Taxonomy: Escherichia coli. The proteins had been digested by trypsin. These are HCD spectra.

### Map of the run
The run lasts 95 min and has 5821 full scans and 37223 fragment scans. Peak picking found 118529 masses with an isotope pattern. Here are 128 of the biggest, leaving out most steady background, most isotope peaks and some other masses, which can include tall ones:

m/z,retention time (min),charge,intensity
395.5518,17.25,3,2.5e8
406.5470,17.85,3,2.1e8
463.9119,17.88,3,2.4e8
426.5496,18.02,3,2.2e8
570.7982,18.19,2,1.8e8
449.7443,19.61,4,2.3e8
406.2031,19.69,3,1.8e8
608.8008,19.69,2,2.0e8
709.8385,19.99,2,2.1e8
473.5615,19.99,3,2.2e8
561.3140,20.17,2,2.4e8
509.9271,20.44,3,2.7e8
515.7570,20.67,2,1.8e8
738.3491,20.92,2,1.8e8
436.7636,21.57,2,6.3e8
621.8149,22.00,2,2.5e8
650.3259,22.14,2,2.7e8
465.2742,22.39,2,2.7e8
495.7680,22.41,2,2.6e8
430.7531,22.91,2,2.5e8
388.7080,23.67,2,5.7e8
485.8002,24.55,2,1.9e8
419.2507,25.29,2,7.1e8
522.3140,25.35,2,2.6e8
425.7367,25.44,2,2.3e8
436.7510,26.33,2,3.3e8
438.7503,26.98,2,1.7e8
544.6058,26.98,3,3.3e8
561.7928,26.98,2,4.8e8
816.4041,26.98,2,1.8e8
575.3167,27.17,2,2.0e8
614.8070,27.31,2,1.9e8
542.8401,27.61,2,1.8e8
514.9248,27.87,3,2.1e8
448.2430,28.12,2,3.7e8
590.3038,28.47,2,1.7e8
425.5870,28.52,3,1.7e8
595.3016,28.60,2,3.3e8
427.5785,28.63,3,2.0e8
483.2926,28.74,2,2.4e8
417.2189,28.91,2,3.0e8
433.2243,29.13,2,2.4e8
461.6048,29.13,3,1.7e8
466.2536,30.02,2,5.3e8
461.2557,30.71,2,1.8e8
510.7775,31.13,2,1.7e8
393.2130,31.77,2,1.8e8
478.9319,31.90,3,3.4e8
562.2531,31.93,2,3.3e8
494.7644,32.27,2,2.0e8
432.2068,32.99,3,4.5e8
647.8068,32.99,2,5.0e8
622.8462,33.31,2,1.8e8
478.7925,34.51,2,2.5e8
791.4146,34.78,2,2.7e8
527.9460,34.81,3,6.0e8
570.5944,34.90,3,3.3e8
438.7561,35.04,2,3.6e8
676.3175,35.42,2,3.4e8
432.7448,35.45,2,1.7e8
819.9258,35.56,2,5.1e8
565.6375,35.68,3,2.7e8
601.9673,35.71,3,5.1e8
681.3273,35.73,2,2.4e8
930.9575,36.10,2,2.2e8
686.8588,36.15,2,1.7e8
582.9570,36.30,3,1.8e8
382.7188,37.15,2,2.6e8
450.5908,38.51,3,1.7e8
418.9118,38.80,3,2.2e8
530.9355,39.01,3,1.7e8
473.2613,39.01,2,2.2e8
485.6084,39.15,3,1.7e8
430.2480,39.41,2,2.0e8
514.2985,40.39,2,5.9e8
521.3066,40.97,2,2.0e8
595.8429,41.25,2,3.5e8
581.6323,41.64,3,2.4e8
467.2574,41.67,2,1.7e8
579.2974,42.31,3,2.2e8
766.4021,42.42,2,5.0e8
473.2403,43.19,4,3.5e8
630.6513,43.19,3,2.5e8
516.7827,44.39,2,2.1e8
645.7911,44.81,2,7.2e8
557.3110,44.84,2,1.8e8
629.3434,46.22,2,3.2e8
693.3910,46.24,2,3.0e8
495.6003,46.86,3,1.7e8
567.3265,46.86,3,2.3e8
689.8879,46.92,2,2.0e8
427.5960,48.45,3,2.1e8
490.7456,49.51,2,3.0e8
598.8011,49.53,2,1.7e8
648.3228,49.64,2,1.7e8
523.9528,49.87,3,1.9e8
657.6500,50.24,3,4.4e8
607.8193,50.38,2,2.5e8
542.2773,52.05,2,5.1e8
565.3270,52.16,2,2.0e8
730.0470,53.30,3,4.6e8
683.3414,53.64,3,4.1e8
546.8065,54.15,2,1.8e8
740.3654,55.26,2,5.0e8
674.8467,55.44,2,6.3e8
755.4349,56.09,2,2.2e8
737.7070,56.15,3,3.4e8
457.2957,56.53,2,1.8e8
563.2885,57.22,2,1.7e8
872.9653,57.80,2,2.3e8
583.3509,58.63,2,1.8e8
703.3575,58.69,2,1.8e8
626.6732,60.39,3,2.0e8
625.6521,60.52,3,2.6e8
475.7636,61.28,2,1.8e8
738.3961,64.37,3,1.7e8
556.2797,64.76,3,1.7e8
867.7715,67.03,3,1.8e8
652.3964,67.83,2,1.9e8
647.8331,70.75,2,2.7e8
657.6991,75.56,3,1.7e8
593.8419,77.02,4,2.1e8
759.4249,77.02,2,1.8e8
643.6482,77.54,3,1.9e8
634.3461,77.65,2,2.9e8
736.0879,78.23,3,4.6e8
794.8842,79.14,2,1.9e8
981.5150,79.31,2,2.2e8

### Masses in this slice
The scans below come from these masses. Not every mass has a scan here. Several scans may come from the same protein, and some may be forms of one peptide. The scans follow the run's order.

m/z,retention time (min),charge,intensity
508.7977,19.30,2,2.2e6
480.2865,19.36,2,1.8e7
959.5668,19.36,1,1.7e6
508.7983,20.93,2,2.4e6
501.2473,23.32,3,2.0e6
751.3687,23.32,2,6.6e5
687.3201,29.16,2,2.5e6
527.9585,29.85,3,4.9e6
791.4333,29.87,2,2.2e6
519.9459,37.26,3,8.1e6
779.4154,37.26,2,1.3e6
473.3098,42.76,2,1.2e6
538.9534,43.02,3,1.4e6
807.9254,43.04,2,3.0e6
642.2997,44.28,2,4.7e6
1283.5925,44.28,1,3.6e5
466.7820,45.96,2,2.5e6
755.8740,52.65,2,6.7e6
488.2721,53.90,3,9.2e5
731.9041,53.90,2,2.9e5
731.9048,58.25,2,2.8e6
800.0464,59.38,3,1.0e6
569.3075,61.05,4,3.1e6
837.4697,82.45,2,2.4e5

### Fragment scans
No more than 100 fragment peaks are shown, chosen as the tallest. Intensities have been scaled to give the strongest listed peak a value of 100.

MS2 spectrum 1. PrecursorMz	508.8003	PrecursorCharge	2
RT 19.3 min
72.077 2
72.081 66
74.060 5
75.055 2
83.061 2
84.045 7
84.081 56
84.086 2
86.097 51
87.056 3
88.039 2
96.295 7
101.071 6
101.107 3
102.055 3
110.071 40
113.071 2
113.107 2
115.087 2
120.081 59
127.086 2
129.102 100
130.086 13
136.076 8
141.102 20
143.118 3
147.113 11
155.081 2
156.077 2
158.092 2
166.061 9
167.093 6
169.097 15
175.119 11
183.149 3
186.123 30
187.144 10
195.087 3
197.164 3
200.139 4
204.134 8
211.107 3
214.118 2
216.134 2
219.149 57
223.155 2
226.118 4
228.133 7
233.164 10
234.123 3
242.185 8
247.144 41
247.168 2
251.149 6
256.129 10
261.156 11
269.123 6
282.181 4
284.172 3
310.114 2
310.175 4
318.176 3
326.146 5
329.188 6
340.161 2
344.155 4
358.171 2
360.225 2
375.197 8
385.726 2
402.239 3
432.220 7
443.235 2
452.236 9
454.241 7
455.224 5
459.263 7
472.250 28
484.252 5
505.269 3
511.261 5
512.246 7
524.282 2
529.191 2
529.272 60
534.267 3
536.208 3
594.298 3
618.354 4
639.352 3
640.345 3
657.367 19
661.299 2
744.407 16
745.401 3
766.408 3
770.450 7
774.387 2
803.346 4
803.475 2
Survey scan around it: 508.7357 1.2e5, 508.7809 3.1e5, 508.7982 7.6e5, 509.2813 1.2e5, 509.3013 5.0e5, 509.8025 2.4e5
Candidate sequences:
1) VFIK[Carbamidomethyl]PGNGK (possible, 60%)
Labelled peaks: y1 +K at 147.11, y2 +G at 204.13, y3 +N at 318.18, y4 +G at 375.20, y5 +P at 472.25, y6 +K[Carbamidomethyl] at 657.37, y6^2 at 329.19, y7 +I at 770.45, y7^2 at 385.73, y8^2 +F at 459.26, b2 +VF at 247.14, b3 +I at 360.23, y1-H2O at 129.10, y1-NH3 at 130.09, y2-H2O at 186.12, y4-NH3 at 358.17, y5-NH3 at 455.22, y6-NH3 at 640.35, a2 at 219.15, PGN internal at 269.12, PGNG internal at 326.15, K[Carbamidomethyl]PGN internal at 454.24, imm V at 72.08, imm K-NH3 at 84.08, imm L/I at 86.10, imm N at 87.06, imm K at 101.11, imm F at 120.08

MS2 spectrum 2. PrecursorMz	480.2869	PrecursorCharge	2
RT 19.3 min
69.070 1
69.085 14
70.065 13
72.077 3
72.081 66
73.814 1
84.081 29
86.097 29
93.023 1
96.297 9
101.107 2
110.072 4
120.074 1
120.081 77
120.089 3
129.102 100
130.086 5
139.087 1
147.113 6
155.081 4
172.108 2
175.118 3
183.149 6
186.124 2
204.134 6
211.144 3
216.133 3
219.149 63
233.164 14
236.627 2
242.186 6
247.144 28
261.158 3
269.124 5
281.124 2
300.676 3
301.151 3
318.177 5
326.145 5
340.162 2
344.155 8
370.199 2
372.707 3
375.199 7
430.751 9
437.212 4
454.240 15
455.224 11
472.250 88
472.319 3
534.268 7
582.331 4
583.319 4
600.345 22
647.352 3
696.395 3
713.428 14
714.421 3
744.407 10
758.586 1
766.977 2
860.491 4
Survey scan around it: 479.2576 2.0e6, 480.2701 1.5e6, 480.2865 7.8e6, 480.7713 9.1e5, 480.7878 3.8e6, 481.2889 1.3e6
Candidate sequences:
1) VFIKPGNGK (confident, 99%)
Labelled peaks: y1 +K at 147.11, y2 +G at 204.13, y3 +N at 318.18, y4 +G at 375.20, y5 +P at 472.25, y5^2 at 236.63, y6 +K at 600.35, y6^2 at 300.68, y7 +I at 713.43, y8 +F at 860.49, y8^2 at 430.75, b2 +VF at 247.14, y1-H2O at 129.10, y1-NH3 at 130.09, y2-H2O at 186.12, y3-NH3 at 301.15, y5-NH3 at 455.22, y6-NH3 at 583.32, y7-NH3 at 696.40, a2 at 219.15, PG internal at 155.08, FI-CO internal at 233.16, IK internal at 242.19, FI internal at 261.16, PGN internal at 269.12, PGNG internal at 326.15, imm P at 70.07, imm V at 72.08, imm K-NH3 at 84.08, imm L/I at 86.10, imm K at 101.11, imm F at 120.08

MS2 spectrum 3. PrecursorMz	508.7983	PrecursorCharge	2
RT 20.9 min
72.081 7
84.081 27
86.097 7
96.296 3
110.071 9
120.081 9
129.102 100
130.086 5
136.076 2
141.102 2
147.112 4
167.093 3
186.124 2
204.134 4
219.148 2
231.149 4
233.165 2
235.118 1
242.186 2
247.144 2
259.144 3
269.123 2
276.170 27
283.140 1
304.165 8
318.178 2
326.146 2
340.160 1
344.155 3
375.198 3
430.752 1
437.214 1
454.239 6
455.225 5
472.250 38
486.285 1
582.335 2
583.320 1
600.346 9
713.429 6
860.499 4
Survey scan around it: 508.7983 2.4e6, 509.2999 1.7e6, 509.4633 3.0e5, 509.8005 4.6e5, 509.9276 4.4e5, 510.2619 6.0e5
Against scan 2, the neutral mass is about 57.02 Da heavier. The peaks in common include scan 2's y2, y3, y4, y5, y6, y7, y8 and y8^2. Shifted by that mass: scan 2's b2 to 304.17.
Candidate sequences:
1) [Carbamidomethyl]-VFIKPGNGK (probable, 90%)
Labelled peaks: y1 +K at 147.11, y2 +G at 204.13, y3 +N at 318.18, y4 +G at 375.20, y5 +P at 472.25, y6 +K at 600.35, y7 +I at 713.43, y8 +F at 860.50, y8^2 at 430.75, b2 +[Carbamidomethyl]-VF at 304.17, y1-NH3 at 130.09, y2-H2O at 186.12, y5-NH3 at 455.23, y6-NH3 at 583.32, a1 at 129.10, a2 at 276.17, IK internal at 242.19, PGN internal at 269.12, PGNG internal at 326.15, imm V at 72.08, imm K-NH3 at 84.08, imm L/I at 86.10, imm F at 120.08

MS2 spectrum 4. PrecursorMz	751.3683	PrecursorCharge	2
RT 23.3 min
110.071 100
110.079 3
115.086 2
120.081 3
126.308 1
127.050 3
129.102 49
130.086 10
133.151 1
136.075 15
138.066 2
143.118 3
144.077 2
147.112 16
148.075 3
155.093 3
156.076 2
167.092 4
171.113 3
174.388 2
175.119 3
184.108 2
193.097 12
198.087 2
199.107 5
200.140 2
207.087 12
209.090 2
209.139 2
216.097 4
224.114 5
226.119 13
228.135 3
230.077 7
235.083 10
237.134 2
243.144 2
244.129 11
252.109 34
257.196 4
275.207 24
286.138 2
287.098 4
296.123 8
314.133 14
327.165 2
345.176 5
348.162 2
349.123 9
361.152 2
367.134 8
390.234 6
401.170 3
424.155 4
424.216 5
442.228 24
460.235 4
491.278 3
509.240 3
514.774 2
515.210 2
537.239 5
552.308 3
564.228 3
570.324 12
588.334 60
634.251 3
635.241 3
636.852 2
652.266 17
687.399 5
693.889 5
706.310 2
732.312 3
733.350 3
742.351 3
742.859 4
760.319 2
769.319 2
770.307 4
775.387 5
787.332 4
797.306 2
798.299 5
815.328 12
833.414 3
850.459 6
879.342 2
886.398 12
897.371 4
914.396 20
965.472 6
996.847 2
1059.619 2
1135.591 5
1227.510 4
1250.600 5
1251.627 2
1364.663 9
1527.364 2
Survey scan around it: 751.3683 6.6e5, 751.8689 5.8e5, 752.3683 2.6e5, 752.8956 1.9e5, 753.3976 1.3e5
Candidate sequences:
1) HNDGLDYVPTDKK (confident, 99%)
Labelled peaks: y1 +K at 147.11, y2 +K at 275.21, y3 +D at 390.23, y4 +T at 491.28, y5 +P at 588.33, y6 +V at 687.40, y7 +Y at 850.46, y10 +GLD at 1135.59, y12 +ND at 1364.66, b2 +HN at 252.11, b3 +D at 367.13, b4 +G at 424.16, b5 +L at 537.24, b6 +D at 652.27, b7 +Y at 815.33, b8 +V at 914.40, b11 +PTD at 1227.51, y1-H2O at 129.10, y1-NH3 at 130.09, y2-H2O at 257.20, y5-H2O at 570.32, b2-NH3 at 235.08, b3-H2O at 349.12, b6-H2O at 634.25, b6-NH3 at 635.24, b7-NH3 at 798.30, b8-NH3 at 897.37, a2 at 224.11, a7 at 787.33, a8 at 886.40, precursor-H2O^2 at 742.35, precursor-NH3^2 at 742.86, GL-CO internal at 143.12, GL internal at 171.11, PT internal at 199.11, ND internal at 230.08, DK internal at 244.13, DGL internal at 286.14, NDG internal at 287.10, PTD-H2O internal at 296.12, PTD internal at 314.13, TDK-H2O internal at 327.17, TDK internal at 345.18, PTDK internal at 442.23, imm H at 110.07, imm Y at 136.08

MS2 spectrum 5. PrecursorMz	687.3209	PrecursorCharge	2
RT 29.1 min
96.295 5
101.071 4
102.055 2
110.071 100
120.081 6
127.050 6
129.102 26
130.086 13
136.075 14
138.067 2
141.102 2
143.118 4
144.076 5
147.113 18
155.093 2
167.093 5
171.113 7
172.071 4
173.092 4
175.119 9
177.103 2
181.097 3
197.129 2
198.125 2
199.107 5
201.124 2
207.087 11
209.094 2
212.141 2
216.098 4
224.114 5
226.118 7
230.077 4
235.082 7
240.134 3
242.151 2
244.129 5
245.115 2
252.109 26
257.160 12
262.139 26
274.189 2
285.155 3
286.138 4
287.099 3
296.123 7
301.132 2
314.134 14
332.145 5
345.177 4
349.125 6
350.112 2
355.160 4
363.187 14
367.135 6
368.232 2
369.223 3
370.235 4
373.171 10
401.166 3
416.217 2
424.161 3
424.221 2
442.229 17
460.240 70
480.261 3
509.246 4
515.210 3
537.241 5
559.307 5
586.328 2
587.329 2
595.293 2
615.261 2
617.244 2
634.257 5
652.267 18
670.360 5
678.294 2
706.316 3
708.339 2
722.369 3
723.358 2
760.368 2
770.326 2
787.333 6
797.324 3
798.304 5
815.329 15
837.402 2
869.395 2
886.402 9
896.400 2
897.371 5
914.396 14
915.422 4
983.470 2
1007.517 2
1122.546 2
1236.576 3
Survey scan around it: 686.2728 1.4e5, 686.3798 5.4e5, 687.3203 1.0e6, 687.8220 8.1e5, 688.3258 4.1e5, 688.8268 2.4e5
Relative to scan 4, the neutral mass is about 128.09 Da lighter. Shared peaks include scan 4's b2, b3, b4, b5, b6, b7, b8 and y1. Shifted by that mass: scan 4's y3 to 262.14 (y2 here), y4 to 363.19 (y3 here), y5 to 460.24 (y4 here), y6 to 559.31 (y5 here), y7 to 722.37 (y6 here).
Candidate sequences:
1) HNDGLDYVPTDK (confident, 99%)
Labelled peaks: y1 +K at 147.11, y2 +D at 262.14, y3 +T at 363.19, y4 +P at 460.24, y5 +V at 559.31, y6 +Y at 722.37, y7 +D at 837.40, y9 +GL at 1007.52, y10 +D at 1122.55, y11 +N at 1236.58, b2 +HN at 252.11, b3 +D at 367.14, b4 +G at 424.16, b5 +L at 537.24, b6 +D at 652.27, b7 +Y at 815.33, b8 +V at 914.40, y1-H2O at 129.10, y1-NH3 at 130.09, y2-H2O at 244.13, y2-NH3 at 245.12, y3-H2O at 345.18, y4-H2O at 442.23, b2-NH3 at 235.08, b3-H2O at 349.13, b3-NH3 at 350.11, b6-H2O at 634.26, b7-H2O at 797.32, b7-NH3 at 798.30, b8-H2O at 896.40, b8-NH3 at 897.37, a2 at 224.11, a5 at 509.25, a7 at 787.33, a8 at 886.40, GL-CO internal at 143.12, GL internal at 171.11, PT-H2O internal at 181.10, VP internal at 197.13, PT internal at 199.11, ND internal at 230.08, DGL internal at 286.14, NDG internal at 287.10, PTD-H2O internal at 296.12, PTD internal at 314.13, DGLD internal at 401.17, imm H at 110.07, imm Y at 136.08

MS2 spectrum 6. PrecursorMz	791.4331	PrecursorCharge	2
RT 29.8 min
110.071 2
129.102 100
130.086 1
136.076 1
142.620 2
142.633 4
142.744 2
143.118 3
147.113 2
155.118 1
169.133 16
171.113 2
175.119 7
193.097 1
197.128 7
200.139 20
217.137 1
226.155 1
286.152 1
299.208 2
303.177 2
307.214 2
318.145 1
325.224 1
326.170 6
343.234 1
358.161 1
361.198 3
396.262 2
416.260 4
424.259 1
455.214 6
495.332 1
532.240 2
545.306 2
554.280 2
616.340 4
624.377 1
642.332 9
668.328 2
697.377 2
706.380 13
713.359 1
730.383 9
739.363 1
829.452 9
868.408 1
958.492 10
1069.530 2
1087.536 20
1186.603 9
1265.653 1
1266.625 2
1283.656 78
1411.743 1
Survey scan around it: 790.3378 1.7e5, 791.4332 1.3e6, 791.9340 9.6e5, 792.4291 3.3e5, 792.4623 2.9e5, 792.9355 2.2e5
Candidate sequences:
1) VAKPVEEVNAEIQR (confident, 99%)
Labelled peaks: y1 +R at 175.12, y2 +Q at 303.18, y3 +I at 416.26, y4 +E at 545.31, y5 +A at 616.34, y6 +N at 730.38, y7 +V at 829.45, y8 +E at 958.49, y9 +E at 1087.54, y10 +V at 1186.60, y11 +P at 1283.66, y11^2 at 642.33, y12 +K at 1411.74, y12^2 at 706.38, b2 +VA at 171.11, b3 +K at 299.21, b4 +P at 396.26, b5 +V at 495.33, y2-NH3 at 286.15, y6-NH3 at 713.36, y9-H2O at 1069.53, y11-H2O at 1265.65, y11-NH3 at 1266.63, y12-H2O^2 at 697.38, a2 at 143.12, PV-CO internal at 169.13, PV internal at 197.13, AK internal at 200.14, KP internal at 226.16, KPV internal at 325.22, PVE internal at 326.17, VEE internal at 358.16, PVEE internal at 455.21, PVEEV internal at 554.28, PVEEVN internal at 668.33

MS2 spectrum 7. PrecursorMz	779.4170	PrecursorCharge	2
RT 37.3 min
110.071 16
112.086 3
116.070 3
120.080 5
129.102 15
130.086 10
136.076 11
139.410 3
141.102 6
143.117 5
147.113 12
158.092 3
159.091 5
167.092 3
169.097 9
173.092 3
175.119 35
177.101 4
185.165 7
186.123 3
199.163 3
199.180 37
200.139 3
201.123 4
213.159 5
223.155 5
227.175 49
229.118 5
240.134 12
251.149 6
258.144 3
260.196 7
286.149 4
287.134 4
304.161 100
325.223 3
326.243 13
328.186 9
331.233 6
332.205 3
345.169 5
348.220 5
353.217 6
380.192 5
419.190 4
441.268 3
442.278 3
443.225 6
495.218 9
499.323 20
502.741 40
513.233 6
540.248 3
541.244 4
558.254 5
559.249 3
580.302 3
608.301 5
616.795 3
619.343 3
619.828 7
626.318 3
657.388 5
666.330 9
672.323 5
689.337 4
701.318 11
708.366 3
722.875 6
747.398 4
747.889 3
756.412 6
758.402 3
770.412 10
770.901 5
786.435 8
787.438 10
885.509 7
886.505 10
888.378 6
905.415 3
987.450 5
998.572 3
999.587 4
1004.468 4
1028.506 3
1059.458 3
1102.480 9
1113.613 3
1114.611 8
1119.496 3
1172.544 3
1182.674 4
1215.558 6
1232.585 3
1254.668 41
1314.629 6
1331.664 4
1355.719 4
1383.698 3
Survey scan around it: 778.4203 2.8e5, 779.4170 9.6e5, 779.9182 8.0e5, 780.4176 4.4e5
Candidate sequences:
1) IIVIDVSENRDER (confident, 99%)
Labelled peaks: y1 +R at 175.12, y2 +E at 304.16, y3 +D at 419.19, y5 +NR at 689.34, y7 +SE at 905.42, y8 +V at 1004.47, y8^2 at 502.74, y9 +D at 1119.50, y10 +I at 1232.59, y10^2 at 616.80, y11 +V at 1331.66, y11^2 at 666.33, y12^2 +I at 722.88, b2 +II at 227.18, b3 +V at 326.24, b11 at 1254.67, b12 +E at 1383.70, y1-NH3 at 158.09, y2-H2O at 286.15, y2-NH3 at 287.13, y4-NH3 at 558.25, y7-NH3 at 888.38, y8-NH3 at 987.45, y9-NH3 at 1102.48, y10-NH3 at 1215.56, y11-NH3 at 1314.63, a2 at 199.18, a12 at 1355.72, precursor-H2O^2 at 770.41, precursor-NH3^2 at 770.90, IV-CO internal at 185.17, ID-CO internal at 201.12, IV internal at 213.16, ID internal at 229.12, VID internal at 328.19, IVID internal at 441.27, imm R-NH3 at 112.09

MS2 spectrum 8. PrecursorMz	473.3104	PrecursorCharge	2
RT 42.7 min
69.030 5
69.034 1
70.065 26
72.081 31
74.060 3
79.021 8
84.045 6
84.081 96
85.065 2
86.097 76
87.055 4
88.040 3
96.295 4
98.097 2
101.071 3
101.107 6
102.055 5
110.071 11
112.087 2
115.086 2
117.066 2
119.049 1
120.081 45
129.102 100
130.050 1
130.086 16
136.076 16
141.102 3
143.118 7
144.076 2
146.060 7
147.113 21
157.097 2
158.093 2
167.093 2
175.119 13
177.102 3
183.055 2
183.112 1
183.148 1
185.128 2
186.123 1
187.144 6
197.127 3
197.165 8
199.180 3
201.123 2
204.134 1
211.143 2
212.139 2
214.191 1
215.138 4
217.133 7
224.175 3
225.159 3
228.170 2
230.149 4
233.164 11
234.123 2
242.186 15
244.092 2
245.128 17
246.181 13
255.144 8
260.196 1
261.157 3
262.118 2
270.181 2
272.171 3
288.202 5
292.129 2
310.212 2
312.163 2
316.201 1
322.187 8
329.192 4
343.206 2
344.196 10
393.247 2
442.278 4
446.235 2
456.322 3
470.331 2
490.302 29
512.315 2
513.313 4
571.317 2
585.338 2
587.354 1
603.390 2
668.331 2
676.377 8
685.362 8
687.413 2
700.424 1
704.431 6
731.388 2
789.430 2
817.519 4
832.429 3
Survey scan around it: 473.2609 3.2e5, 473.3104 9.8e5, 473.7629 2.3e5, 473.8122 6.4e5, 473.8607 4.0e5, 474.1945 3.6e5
Candidate sequences:
1) KLTIPFVK (confident, 99%)
Labelled peaks: y1 +K at 147.11, y2 +V at 246.18, y3 +F at 393.25, y4 +P at 490.30, y5 +I at 603.39, y6 +T at 704.43, y7 +L at 817.52, b2 +KL at 242.19, b4 +TI at 456.32, y1-H2O at 129.10, y1-NH3 at 130.09, y2-H2O at 228.17, y6-NH3 at 687.41, b2-H2O at 224.18, b2-NH3 at 225.16, a1 at 101.11, a2 at 214.19, PFV internal at 344.20, imm P at 70.07, imm V at 72.08, imm T at 74.06, imm K-NH3 at 84.08, imm L/I at 86.10, imm F at 120.08

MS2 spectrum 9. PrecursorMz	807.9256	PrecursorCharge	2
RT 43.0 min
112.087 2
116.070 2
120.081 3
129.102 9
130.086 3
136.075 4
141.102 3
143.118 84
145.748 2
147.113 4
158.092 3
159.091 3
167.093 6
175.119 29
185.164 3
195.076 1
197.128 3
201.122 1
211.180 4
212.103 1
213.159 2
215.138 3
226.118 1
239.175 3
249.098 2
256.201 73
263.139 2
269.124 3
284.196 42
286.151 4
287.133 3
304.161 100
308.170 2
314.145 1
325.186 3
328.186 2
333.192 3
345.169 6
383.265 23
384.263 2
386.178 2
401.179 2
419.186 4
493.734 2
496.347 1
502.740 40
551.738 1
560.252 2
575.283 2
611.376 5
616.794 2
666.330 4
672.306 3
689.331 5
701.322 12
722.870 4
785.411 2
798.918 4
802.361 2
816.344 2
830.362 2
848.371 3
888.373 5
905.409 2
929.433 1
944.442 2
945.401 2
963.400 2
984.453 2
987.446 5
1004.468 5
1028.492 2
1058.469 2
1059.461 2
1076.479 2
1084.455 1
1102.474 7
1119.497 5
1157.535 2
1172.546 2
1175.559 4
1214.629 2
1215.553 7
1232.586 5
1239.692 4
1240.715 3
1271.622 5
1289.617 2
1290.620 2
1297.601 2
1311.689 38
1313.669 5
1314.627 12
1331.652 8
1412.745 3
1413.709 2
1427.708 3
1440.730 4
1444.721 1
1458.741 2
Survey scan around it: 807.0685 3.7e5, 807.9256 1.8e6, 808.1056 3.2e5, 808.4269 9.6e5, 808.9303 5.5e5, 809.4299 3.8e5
Against scan 7, the neutral mass is about 57.02 Da heavier. Shared peaks include that scan's y8, y8^2, y9, y10, y10^2, y11, y11^2 and y12^2. Shifted by that mass: that scan's b2 to 284.20, b3 to 383.27, b11 to 1311.69, b12 to 1440.73.
Candidate sequences:
1) [Carbamidomethyl]-IIVIDVSENRDER (probable, 85%)
Labelled peaks: y1 +R at 175.12, y2 +E at 304.16, y3 +D at 419.19, y4 +R at 575.28, y5 +N at 689.33, y7 +SE at 905.41, y8 +V at 1004.47, y8^2 at 502.74, y9 +D at 1119.50, y9^2 at 560.25, y10 +I at 1232.59, y10^2 at 616.79, y11 +V at 1331.65, y11^2 at 666.33, y12^2 +I at 722.87, b2 +[Carbamidomethyl]-II at 284.20, b3 +V at 383.27, b4 +I at 496.35, b5 +D at 611.38, b11 at 1311.69, b12 +E at 1440.73, y1-NH3 at 158.09, y2-H2O at 286.15, y2-NH3 at 287.13, y3-H2O at 401.18, y5-NH3 at 672.31, y7-NH3 at 888.37, y8-NH3 at 987.45, y8-H2O^2 at 493.73, y9-NH3 at 1102.47, y9-NH3^2 at 551.74, y10-NH3 at 1215.55, y11-NH3 at 1314.63, y12-NH3 at 1427.71, a1 at 143.12, a2 at 256.20, precursor-H2O^2 at 798.92, IV-CO internal at 185.16, IV internal at 213.16, VID internal at 328.19, NRD internal at 386.18, imm R-NH3 at 112.09

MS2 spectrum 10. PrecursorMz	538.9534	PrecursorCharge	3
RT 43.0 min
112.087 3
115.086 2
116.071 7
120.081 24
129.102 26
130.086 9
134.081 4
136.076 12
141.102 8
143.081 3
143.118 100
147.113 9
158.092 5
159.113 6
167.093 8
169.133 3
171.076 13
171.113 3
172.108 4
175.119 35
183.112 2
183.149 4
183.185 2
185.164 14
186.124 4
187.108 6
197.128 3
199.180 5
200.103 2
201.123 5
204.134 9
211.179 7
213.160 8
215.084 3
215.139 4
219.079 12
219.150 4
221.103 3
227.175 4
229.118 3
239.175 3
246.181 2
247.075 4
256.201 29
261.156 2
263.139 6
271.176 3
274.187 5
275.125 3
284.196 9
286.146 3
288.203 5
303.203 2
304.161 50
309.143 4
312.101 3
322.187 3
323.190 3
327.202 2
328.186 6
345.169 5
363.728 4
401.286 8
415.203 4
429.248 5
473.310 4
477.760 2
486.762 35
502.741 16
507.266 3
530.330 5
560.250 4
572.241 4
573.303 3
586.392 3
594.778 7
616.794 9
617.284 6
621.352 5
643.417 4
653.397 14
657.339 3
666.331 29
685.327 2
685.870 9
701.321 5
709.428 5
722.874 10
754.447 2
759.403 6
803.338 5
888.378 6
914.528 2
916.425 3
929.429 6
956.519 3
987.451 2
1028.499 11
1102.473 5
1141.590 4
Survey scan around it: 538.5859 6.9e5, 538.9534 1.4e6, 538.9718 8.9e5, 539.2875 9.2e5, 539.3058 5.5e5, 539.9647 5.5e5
Same neutral mass as scan 9, at another charge and at about the same time. Shared peaks include that scan's b2, y1, y2, y8^2, y9^2, y10^2, y11^2 and y12^2.
Candidate sequences:
1) [Carbamidomethyl]-IIVIDVSENRDER (probable, 90%)
Labelled peaks: y1 +R at 175.12, y2 +E at 304.16, y5^2 +NRD at 345.17, y8^2 +VSE at 502.74, y9^2 +D at 560.25, y10^2 +I at 616.79, y11^2 +V at 666.33, y12^2 +I at 722.87, b1 +[Carbamidomethyl]-I at 171.11, b2 +I at 284.20, y1-NH3 at 158.09, y7-NH3 at 888.38, y8-NH3 at 987.45, y9-NH3 at 1102.47, a1 at 143.12, a2 at 256.20, VID internal at 328.19, imm R-NH3 at 112.09

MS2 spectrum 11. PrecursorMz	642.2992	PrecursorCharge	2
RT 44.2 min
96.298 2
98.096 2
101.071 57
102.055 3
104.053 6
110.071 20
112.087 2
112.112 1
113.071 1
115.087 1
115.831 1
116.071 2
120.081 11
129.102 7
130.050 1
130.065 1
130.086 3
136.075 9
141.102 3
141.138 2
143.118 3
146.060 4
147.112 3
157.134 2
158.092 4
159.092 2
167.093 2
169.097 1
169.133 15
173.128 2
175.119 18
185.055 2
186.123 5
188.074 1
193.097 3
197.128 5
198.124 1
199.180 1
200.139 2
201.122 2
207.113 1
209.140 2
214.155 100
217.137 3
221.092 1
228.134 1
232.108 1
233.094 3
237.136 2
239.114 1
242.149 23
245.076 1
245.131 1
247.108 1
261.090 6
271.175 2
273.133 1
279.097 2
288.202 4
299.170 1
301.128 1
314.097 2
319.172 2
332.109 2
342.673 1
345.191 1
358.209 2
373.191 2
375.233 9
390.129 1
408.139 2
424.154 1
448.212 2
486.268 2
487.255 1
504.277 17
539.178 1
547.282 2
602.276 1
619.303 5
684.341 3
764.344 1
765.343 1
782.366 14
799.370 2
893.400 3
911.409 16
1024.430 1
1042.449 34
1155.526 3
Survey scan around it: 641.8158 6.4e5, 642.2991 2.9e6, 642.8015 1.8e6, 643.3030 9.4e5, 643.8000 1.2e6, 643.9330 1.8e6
Candidate sequences:
1) [Carbamidomethyl]-ALMEYDESLR (probable, 90%)
Labelled peaks: y1 +R at 175.12, y2 +L at 288.20, y3 +S at 375.23, y4 +E at 504.28, y5 +D at 619.30, y6 +Y at 782.37, y7 +E at 911.41, y8 +M at 1042.45, y9 +L at 1155.53, b2 +[Carbamidomethyl]-AL at 242.15, b3 +M at 373.19, y1-NH3 at 158.09, y2-NH3 at 271.18, y3-NH3 at 358.21, y4-H2O at 486.27, y4-NH3 at 487.26, y5-NH3 at 602.28, y6-NH3 at 765.34, y7-H2O at 893.40, y8-H2O at 1024.43, a1 at 101.07, a2 at 214.16, a3 at 345.19, SL-CO internal at 173.13, SL internal at 201.12, LM-CO internal at 217.14, ME-CO internal at 233.09, DE internal at 245.08, LM internal at 245.13, ME internal at 261.09, YD internal at 279.10, DES-H2O internal at 314.10, DES internal at 332.11, EYD-H2O internal at 390.13, EYD internal at 408.14, MEY internal at 424.15, MEYD internal at 539.18, imm E at 102.06, imm M at 104.05, imm R-NH3 at 112.09, imm Y at 136.08

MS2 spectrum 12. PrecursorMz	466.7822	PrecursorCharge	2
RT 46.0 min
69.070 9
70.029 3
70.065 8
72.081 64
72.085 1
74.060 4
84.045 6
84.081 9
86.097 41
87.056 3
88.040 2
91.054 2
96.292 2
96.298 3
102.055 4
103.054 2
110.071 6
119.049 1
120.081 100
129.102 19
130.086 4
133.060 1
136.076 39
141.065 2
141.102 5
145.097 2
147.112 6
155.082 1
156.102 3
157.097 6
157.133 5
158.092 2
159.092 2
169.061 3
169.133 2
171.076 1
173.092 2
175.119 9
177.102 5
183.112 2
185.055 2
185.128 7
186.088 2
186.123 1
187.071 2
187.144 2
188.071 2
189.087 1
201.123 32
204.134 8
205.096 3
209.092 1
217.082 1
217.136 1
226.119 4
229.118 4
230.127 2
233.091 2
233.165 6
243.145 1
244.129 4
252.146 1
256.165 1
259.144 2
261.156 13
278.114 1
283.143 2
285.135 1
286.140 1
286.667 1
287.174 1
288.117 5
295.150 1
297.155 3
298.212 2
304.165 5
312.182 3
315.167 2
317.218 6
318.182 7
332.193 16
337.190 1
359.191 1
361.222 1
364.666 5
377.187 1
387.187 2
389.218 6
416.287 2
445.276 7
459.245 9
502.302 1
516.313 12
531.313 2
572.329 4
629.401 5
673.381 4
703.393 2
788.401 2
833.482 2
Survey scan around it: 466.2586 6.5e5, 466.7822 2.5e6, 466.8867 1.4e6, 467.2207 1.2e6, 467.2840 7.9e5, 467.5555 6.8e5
Candidate sequences:
1) VGFLAIANK (confident, 99%)
Labelled peaks: y1 +K at 147.11, y2 +N at 261.16, y3 +A at 332.19, y4 +I at 445.28, y5 +A at 516.31, y6 +L at 629.40, y8 +GF at 833.48, b2 +VG at 157.10, b3 +F at 304.17, y1-NH3 at 130.09, y2-H2O at 243.15, y2-NH3 at 244.13, y3-NH3 at 315.17, a2 at 129.10, LA-CO internal at 157.13, AN-CO internal at 158.09, GF-CO internal at 177.10, LA internal at 185.13, AN internal at 186.09, GF internal at 205.10, AIA internal at 256.17, LAI internal at 298.21, GFL internal at 318.18, GFLA internal at 389.22, imm V at 72.08, imm K-NH3 at 84.08, imm L/I at 86.10, imm N at 87.06, imm F at 120.08

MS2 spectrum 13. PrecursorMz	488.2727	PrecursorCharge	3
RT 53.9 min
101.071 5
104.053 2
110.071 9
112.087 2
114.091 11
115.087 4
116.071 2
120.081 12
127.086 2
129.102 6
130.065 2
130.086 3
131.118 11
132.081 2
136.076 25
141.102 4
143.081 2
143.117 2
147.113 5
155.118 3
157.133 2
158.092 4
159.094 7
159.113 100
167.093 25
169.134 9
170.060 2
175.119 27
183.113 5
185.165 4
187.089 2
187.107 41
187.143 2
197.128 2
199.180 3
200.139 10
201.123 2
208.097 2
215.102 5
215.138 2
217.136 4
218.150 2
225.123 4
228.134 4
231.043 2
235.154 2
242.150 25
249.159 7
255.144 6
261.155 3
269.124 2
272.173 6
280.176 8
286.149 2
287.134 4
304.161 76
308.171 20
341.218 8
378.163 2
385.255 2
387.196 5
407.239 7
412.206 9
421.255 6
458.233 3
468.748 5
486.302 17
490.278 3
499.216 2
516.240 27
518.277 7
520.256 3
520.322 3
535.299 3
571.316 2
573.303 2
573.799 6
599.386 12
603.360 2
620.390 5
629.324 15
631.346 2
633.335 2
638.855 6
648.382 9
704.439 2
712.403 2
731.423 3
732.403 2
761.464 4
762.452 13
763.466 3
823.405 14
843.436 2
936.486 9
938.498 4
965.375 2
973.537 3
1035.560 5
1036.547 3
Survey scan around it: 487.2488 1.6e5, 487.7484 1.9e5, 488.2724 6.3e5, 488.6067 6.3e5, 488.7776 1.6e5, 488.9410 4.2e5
Candidate sequences:
1) SVLQVLH[Carbamidomethyl]IPDER (probable, 90%)
Labelled peaks: y1 +R at 175.12, y2 +E at 304.16, y4 +PD at 516.24, y5 +I at 629.32, y6 +H[Carbamidomethyl] at 823.41, y6^2 at 412.21, y7 +L at 936.49, y7^2 at 468.75, y8 +V at 1035.56, y8^2 at 518.28, y10^2 +LQ at 638.86, b2 +SV at 187.11, y1-NH3 at 158.09, y2-H2O at 286.15, y2-NH3 at 287.13, y4-NH3 at 499.22, y9-H2O^2 at 573.30, y9-NH3^2 at 573.80, b10-H2O^2 at 571.32, a2 at 159.11, QV-CO internal at 200.14, QV internal at 228.13, LQ internal at 242.15, LH[Carbamidomethyl]-CO internal at 280.18, LH[Carbamidomethyl] internal at 308.17, VLQ internal at 341.22, VLH[Carbamidomethyl] internal at 407.24, LH[Carbamidomethyl]I internal at 421.26, VLH[Carbamidomethyl]I internal at 520.32, QVLH[Carbamidomethyl] internal at 535.30, imm Q at 101.07, imm H at 110.07, imm R-NH3 at 112.09

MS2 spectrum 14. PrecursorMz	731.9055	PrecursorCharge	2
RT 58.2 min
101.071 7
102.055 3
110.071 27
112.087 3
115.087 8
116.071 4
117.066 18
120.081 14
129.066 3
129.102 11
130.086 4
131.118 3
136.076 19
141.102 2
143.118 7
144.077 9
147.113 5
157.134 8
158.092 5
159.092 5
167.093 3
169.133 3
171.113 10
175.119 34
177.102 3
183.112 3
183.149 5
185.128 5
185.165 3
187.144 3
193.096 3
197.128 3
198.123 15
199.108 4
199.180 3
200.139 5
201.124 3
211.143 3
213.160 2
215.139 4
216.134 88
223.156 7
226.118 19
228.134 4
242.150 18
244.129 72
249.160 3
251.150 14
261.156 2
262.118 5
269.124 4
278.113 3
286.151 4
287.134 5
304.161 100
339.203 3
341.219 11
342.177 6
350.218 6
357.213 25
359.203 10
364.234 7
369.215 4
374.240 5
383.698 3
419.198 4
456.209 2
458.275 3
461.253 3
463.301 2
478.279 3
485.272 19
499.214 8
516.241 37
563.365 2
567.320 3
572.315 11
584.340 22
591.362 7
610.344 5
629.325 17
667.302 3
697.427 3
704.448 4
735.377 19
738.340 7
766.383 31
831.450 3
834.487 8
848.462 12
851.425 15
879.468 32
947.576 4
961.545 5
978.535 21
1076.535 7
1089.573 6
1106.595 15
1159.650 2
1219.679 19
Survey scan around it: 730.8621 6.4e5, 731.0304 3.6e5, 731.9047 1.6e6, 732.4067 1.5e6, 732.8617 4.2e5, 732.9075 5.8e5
The same neutral mass as scan 13, at another charge, but 4 min later. A modification may sit on another residue here, which would move the fragments between the two sites. Shared peaks include scan 13's y1, y2, y4 and y5.
Candidate sequences:
1) [Carbamidomethyl]-SVLQVLHIPDER (likely, 70%)
Labelled peaks: y1 +R at 175.12, y2 +E at 304.16, y4 +PD at 516.24, y5 +I at 629.33, y6 +H at 766.38, y6^2 at 383.70, y7 +L at 879.47, y8 +V at 978.54, y9 +Q at 1106.60, y10 +L at 1219.68, y10^2 at 610.34, b2 +[Carbamidomethyl]-SV at 244.13, b3 +L at 357.21, b4 +Q at 485.27, b5 +V at 584.34, b6 +L at 697.43, b7 +H at 834.49, b10 +IPD at 1159.65, y1-NH3 at 158.09, y2-H2O at 286.15, y2-NH3 at 287.13, y4-NH3 at 499.21, y9-NH3 at 1089.57, b2-H2O at 226.12, b3-H2O at 339.20, a1 at 117.07, a2 at 216.13, IP-CO internal at 183.15, VL-CO internal at 185.17, QV-CO internal at 200.14, IP internal at 211.14, VL internal at 213.16, LH-CO internal at 223.16, QV internal at 228.13, LQ internal at 242.15, LH internal at 251.15, VLQ internal at 341.22, VLH internal at 350.22, LHI internal at 364.23, VLHI internal at 463.30, QVLH internal at 478.28, imm Q at 101.07, imm E at 102.06, imm H at 110.07, imm R-NH3 at 112.09

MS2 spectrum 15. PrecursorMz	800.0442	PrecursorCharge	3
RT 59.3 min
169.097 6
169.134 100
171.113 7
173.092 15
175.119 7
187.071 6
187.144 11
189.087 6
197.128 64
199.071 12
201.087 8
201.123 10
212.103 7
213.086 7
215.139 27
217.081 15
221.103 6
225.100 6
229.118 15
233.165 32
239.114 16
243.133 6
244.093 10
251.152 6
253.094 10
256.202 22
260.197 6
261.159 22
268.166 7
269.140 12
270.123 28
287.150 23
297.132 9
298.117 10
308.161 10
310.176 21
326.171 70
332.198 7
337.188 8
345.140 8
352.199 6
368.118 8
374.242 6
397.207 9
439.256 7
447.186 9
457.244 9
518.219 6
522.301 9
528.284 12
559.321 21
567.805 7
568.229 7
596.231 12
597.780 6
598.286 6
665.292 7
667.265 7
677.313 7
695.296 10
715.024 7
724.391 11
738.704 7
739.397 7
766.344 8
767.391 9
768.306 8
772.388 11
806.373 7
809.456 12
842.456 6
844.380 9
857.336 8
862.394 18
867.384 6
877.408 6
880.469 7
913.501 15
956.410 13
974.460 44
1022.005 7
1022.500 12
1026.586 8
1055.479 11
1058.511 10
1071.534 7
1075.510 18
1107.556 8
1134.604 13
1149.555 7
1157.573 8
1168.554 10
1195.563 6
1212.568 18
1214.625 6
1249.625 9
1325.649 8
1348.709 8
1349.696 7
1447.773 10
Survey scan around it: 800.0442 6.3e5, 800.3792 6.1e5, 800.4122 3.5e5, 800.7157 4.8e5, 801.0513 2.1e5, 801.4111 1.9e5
Candidate sequences:
1) QWSETGEGVVIHTPAYDAFYK (probable, 90%)
Labelled peaks: y2 +YK at 310.18, y3 +F at 457.24, y4 +A at 528.28, y6 +YD at 806.37, y7 +A at 877.41, y8 +P at 974.46, y9 +T at 1075.51, y10 +H at 1212.57, y11 +I at 1325.65, y10-H2O^2 at 597.78, b2-H2O at 297.13, b2-NH3 at 298.12, b8-H2O at 857.34, b9-H2O at 956.41, b10-H2O at 1055.48, b11-H2O at 1168.55, a2 at 287.15, y10-H2O^2 M+1 at 598.29

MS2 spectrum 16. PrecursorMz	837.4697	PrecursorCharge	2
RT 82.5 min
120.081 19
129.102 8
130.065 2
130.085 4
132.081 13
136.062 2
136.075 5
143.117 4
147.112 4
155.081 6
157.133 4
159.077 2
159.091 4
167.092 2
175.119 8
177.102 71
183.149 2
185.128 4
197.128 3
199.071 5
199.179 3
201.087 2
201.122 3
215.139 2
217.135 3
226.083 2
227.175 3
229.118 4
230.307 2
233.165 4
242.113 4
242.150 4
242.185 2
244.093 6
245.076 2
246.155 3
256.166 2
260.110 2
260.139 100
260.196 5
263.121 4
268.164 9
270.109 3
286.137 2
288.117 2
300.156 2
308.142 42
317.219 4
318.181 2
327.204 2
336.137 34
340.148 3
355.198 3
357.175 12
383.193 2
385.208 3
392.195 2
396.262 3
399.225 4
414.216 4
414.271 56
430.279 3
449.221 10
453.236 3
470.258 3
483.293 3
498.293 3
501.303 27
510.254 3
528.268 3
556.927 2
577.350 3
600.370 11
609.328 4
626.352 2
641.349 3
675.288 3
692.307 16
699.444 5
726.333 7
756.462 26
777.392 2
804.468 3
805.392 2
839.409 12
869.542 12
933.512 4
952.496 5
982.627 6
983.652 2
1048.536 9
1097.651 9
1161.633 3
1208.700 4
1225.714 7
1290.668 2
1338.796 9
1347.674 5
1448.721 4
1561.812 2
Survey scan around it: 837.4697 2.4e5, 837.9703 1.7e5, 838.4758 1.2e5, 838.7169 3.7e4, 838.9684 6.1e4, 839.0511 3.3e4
Candidate sequences:
1) [Carbamidomethyl]-FMLQDLLGVVSPGLK (likely, 70%)
Labelled peaks: y1 +K at 147.11, y2 +L at 260.20, y3 +G at 317.22, y4 +P at 414.27, y5 +S at 501.30, y6 +V at 600.37, y7 +V at 699.44, y8 +G at 756.46, y9 +L at 869.54, y10 +L at 982.63, y11 +D at 1097.65, y12 +Q at 1225.71, y13 +L at 1338.80, b2 +[Carbamidomethyl]-FM at 336.14, b3 +L at 449.22, b5 +QD at 692.31, b6 +L at 805.39, y1-H2O at 129.10, y1-NH3 at 130.09, y2-H2O at 242.19, y4-H2O at 396.26, y5-H2O at 483.29, a1 at 177.10, a2 at 308.14, a6 at 777.39, PG internal at 155.08, LL-CO internal at 199.18, DL-CO internal at 201.12, LL internal at 227.18, DL internal at 229.12, SPG internal at 242.11, LQ internal at 242.15, QD internal at 244.09, GVV internal at 256.17, PGL internal at 268.16, SPGL internal at 355.20, LQD internal at 357.18, DLLG internal at 399.23, LQDL internal at 470.26, imm F at 120.08

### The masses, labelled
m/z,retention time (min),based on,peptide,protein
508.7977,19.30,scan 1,VFIK[Carbamidomethyl]PGNGK (uncertain),"rpsI, if the peptide is right"
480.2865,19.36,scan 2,VFIKPGNGK,rpsI
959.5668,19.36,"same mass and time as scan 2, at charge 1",VFIKPGNGK,rpsI
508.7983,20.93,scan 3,[Carbamidomethyl]-VFIKPGNGK,rpsI
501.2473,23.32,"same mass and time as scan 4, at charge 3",HNDGLDYVPTDKK,cstA
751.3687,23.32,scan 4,HNDGLDYVPTDKK,cstA
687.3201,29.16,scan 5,HNDGLDYVPTDK,cstA
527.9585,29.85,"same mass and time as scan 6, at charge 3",VAKPVEEVNAEIQR,def
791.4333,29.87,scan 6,VAKPVEEVNAEIQR,def
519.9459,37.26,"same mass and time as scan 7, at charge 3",IIVIDVSENRDER,def
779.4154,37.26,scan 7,IIVIDVSENRDER,def
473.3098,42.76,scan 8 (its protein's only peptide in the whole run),KLTIPFVK,hda (rests on one peptide)
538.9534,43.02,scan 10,[Carbamidomethyl]-IIVIDVSENRDER,def
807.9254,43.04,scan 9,[Carbamidomethyl]-IIVIDVSENRDER,def
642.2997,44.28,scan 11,[Carbamidomethyl]-ALMEYDESLR,rpsI
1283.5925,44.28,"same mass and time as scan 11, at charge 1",[Carbamidomethyl]-ALMEYDESLR,rpsI
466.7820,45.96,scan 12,VGFLAIANK,cstA
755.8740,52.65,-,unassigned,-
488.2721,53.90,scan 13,SVLQVLH[Carbamidomethyl]IPDER,def
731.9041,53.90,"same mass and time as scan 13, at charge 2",SVLQVLH[Carbamidomethyl]IPDER,def
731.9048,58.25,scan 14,[Carbamidomethyl]-SVLQVLHIPDER (uncertain),"def, if the peptide is right"
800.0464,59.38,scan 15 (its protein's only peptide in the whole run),QWSETGEGVVIHTPAYDAFYK,malY (rests on one peptide)
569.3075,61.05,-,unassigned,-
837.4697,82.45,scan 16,[Carbamidomethyl]-FMLQDLLGVVSPGLK (uncertain),"cstA, if the peptide is right"

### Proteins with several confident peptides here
- Scans 2, 3 and 11: 2 peptides of Small ribosomal subunit protein uS9 (rpsI, P0A7X5). These scans cover residues 19-27 and 86-95 of its 130 residues. Scan 1 may belong here too.
- Scans 4, 5 and 12: 3 peptides of Peptide transporter CstA (cstA, P15078). These scans cover residues 74-86 and 608-616 of its 701 residues. Scan 16 may belong here too.
- Scans 6, 7, 9, 10 and 13: 3 peptides of Peptide deformylase (def, P0A6K5). These scans cover residues 2-13, 17-30 and 58-70 of its 169 residues. Scan 14 may belong here too.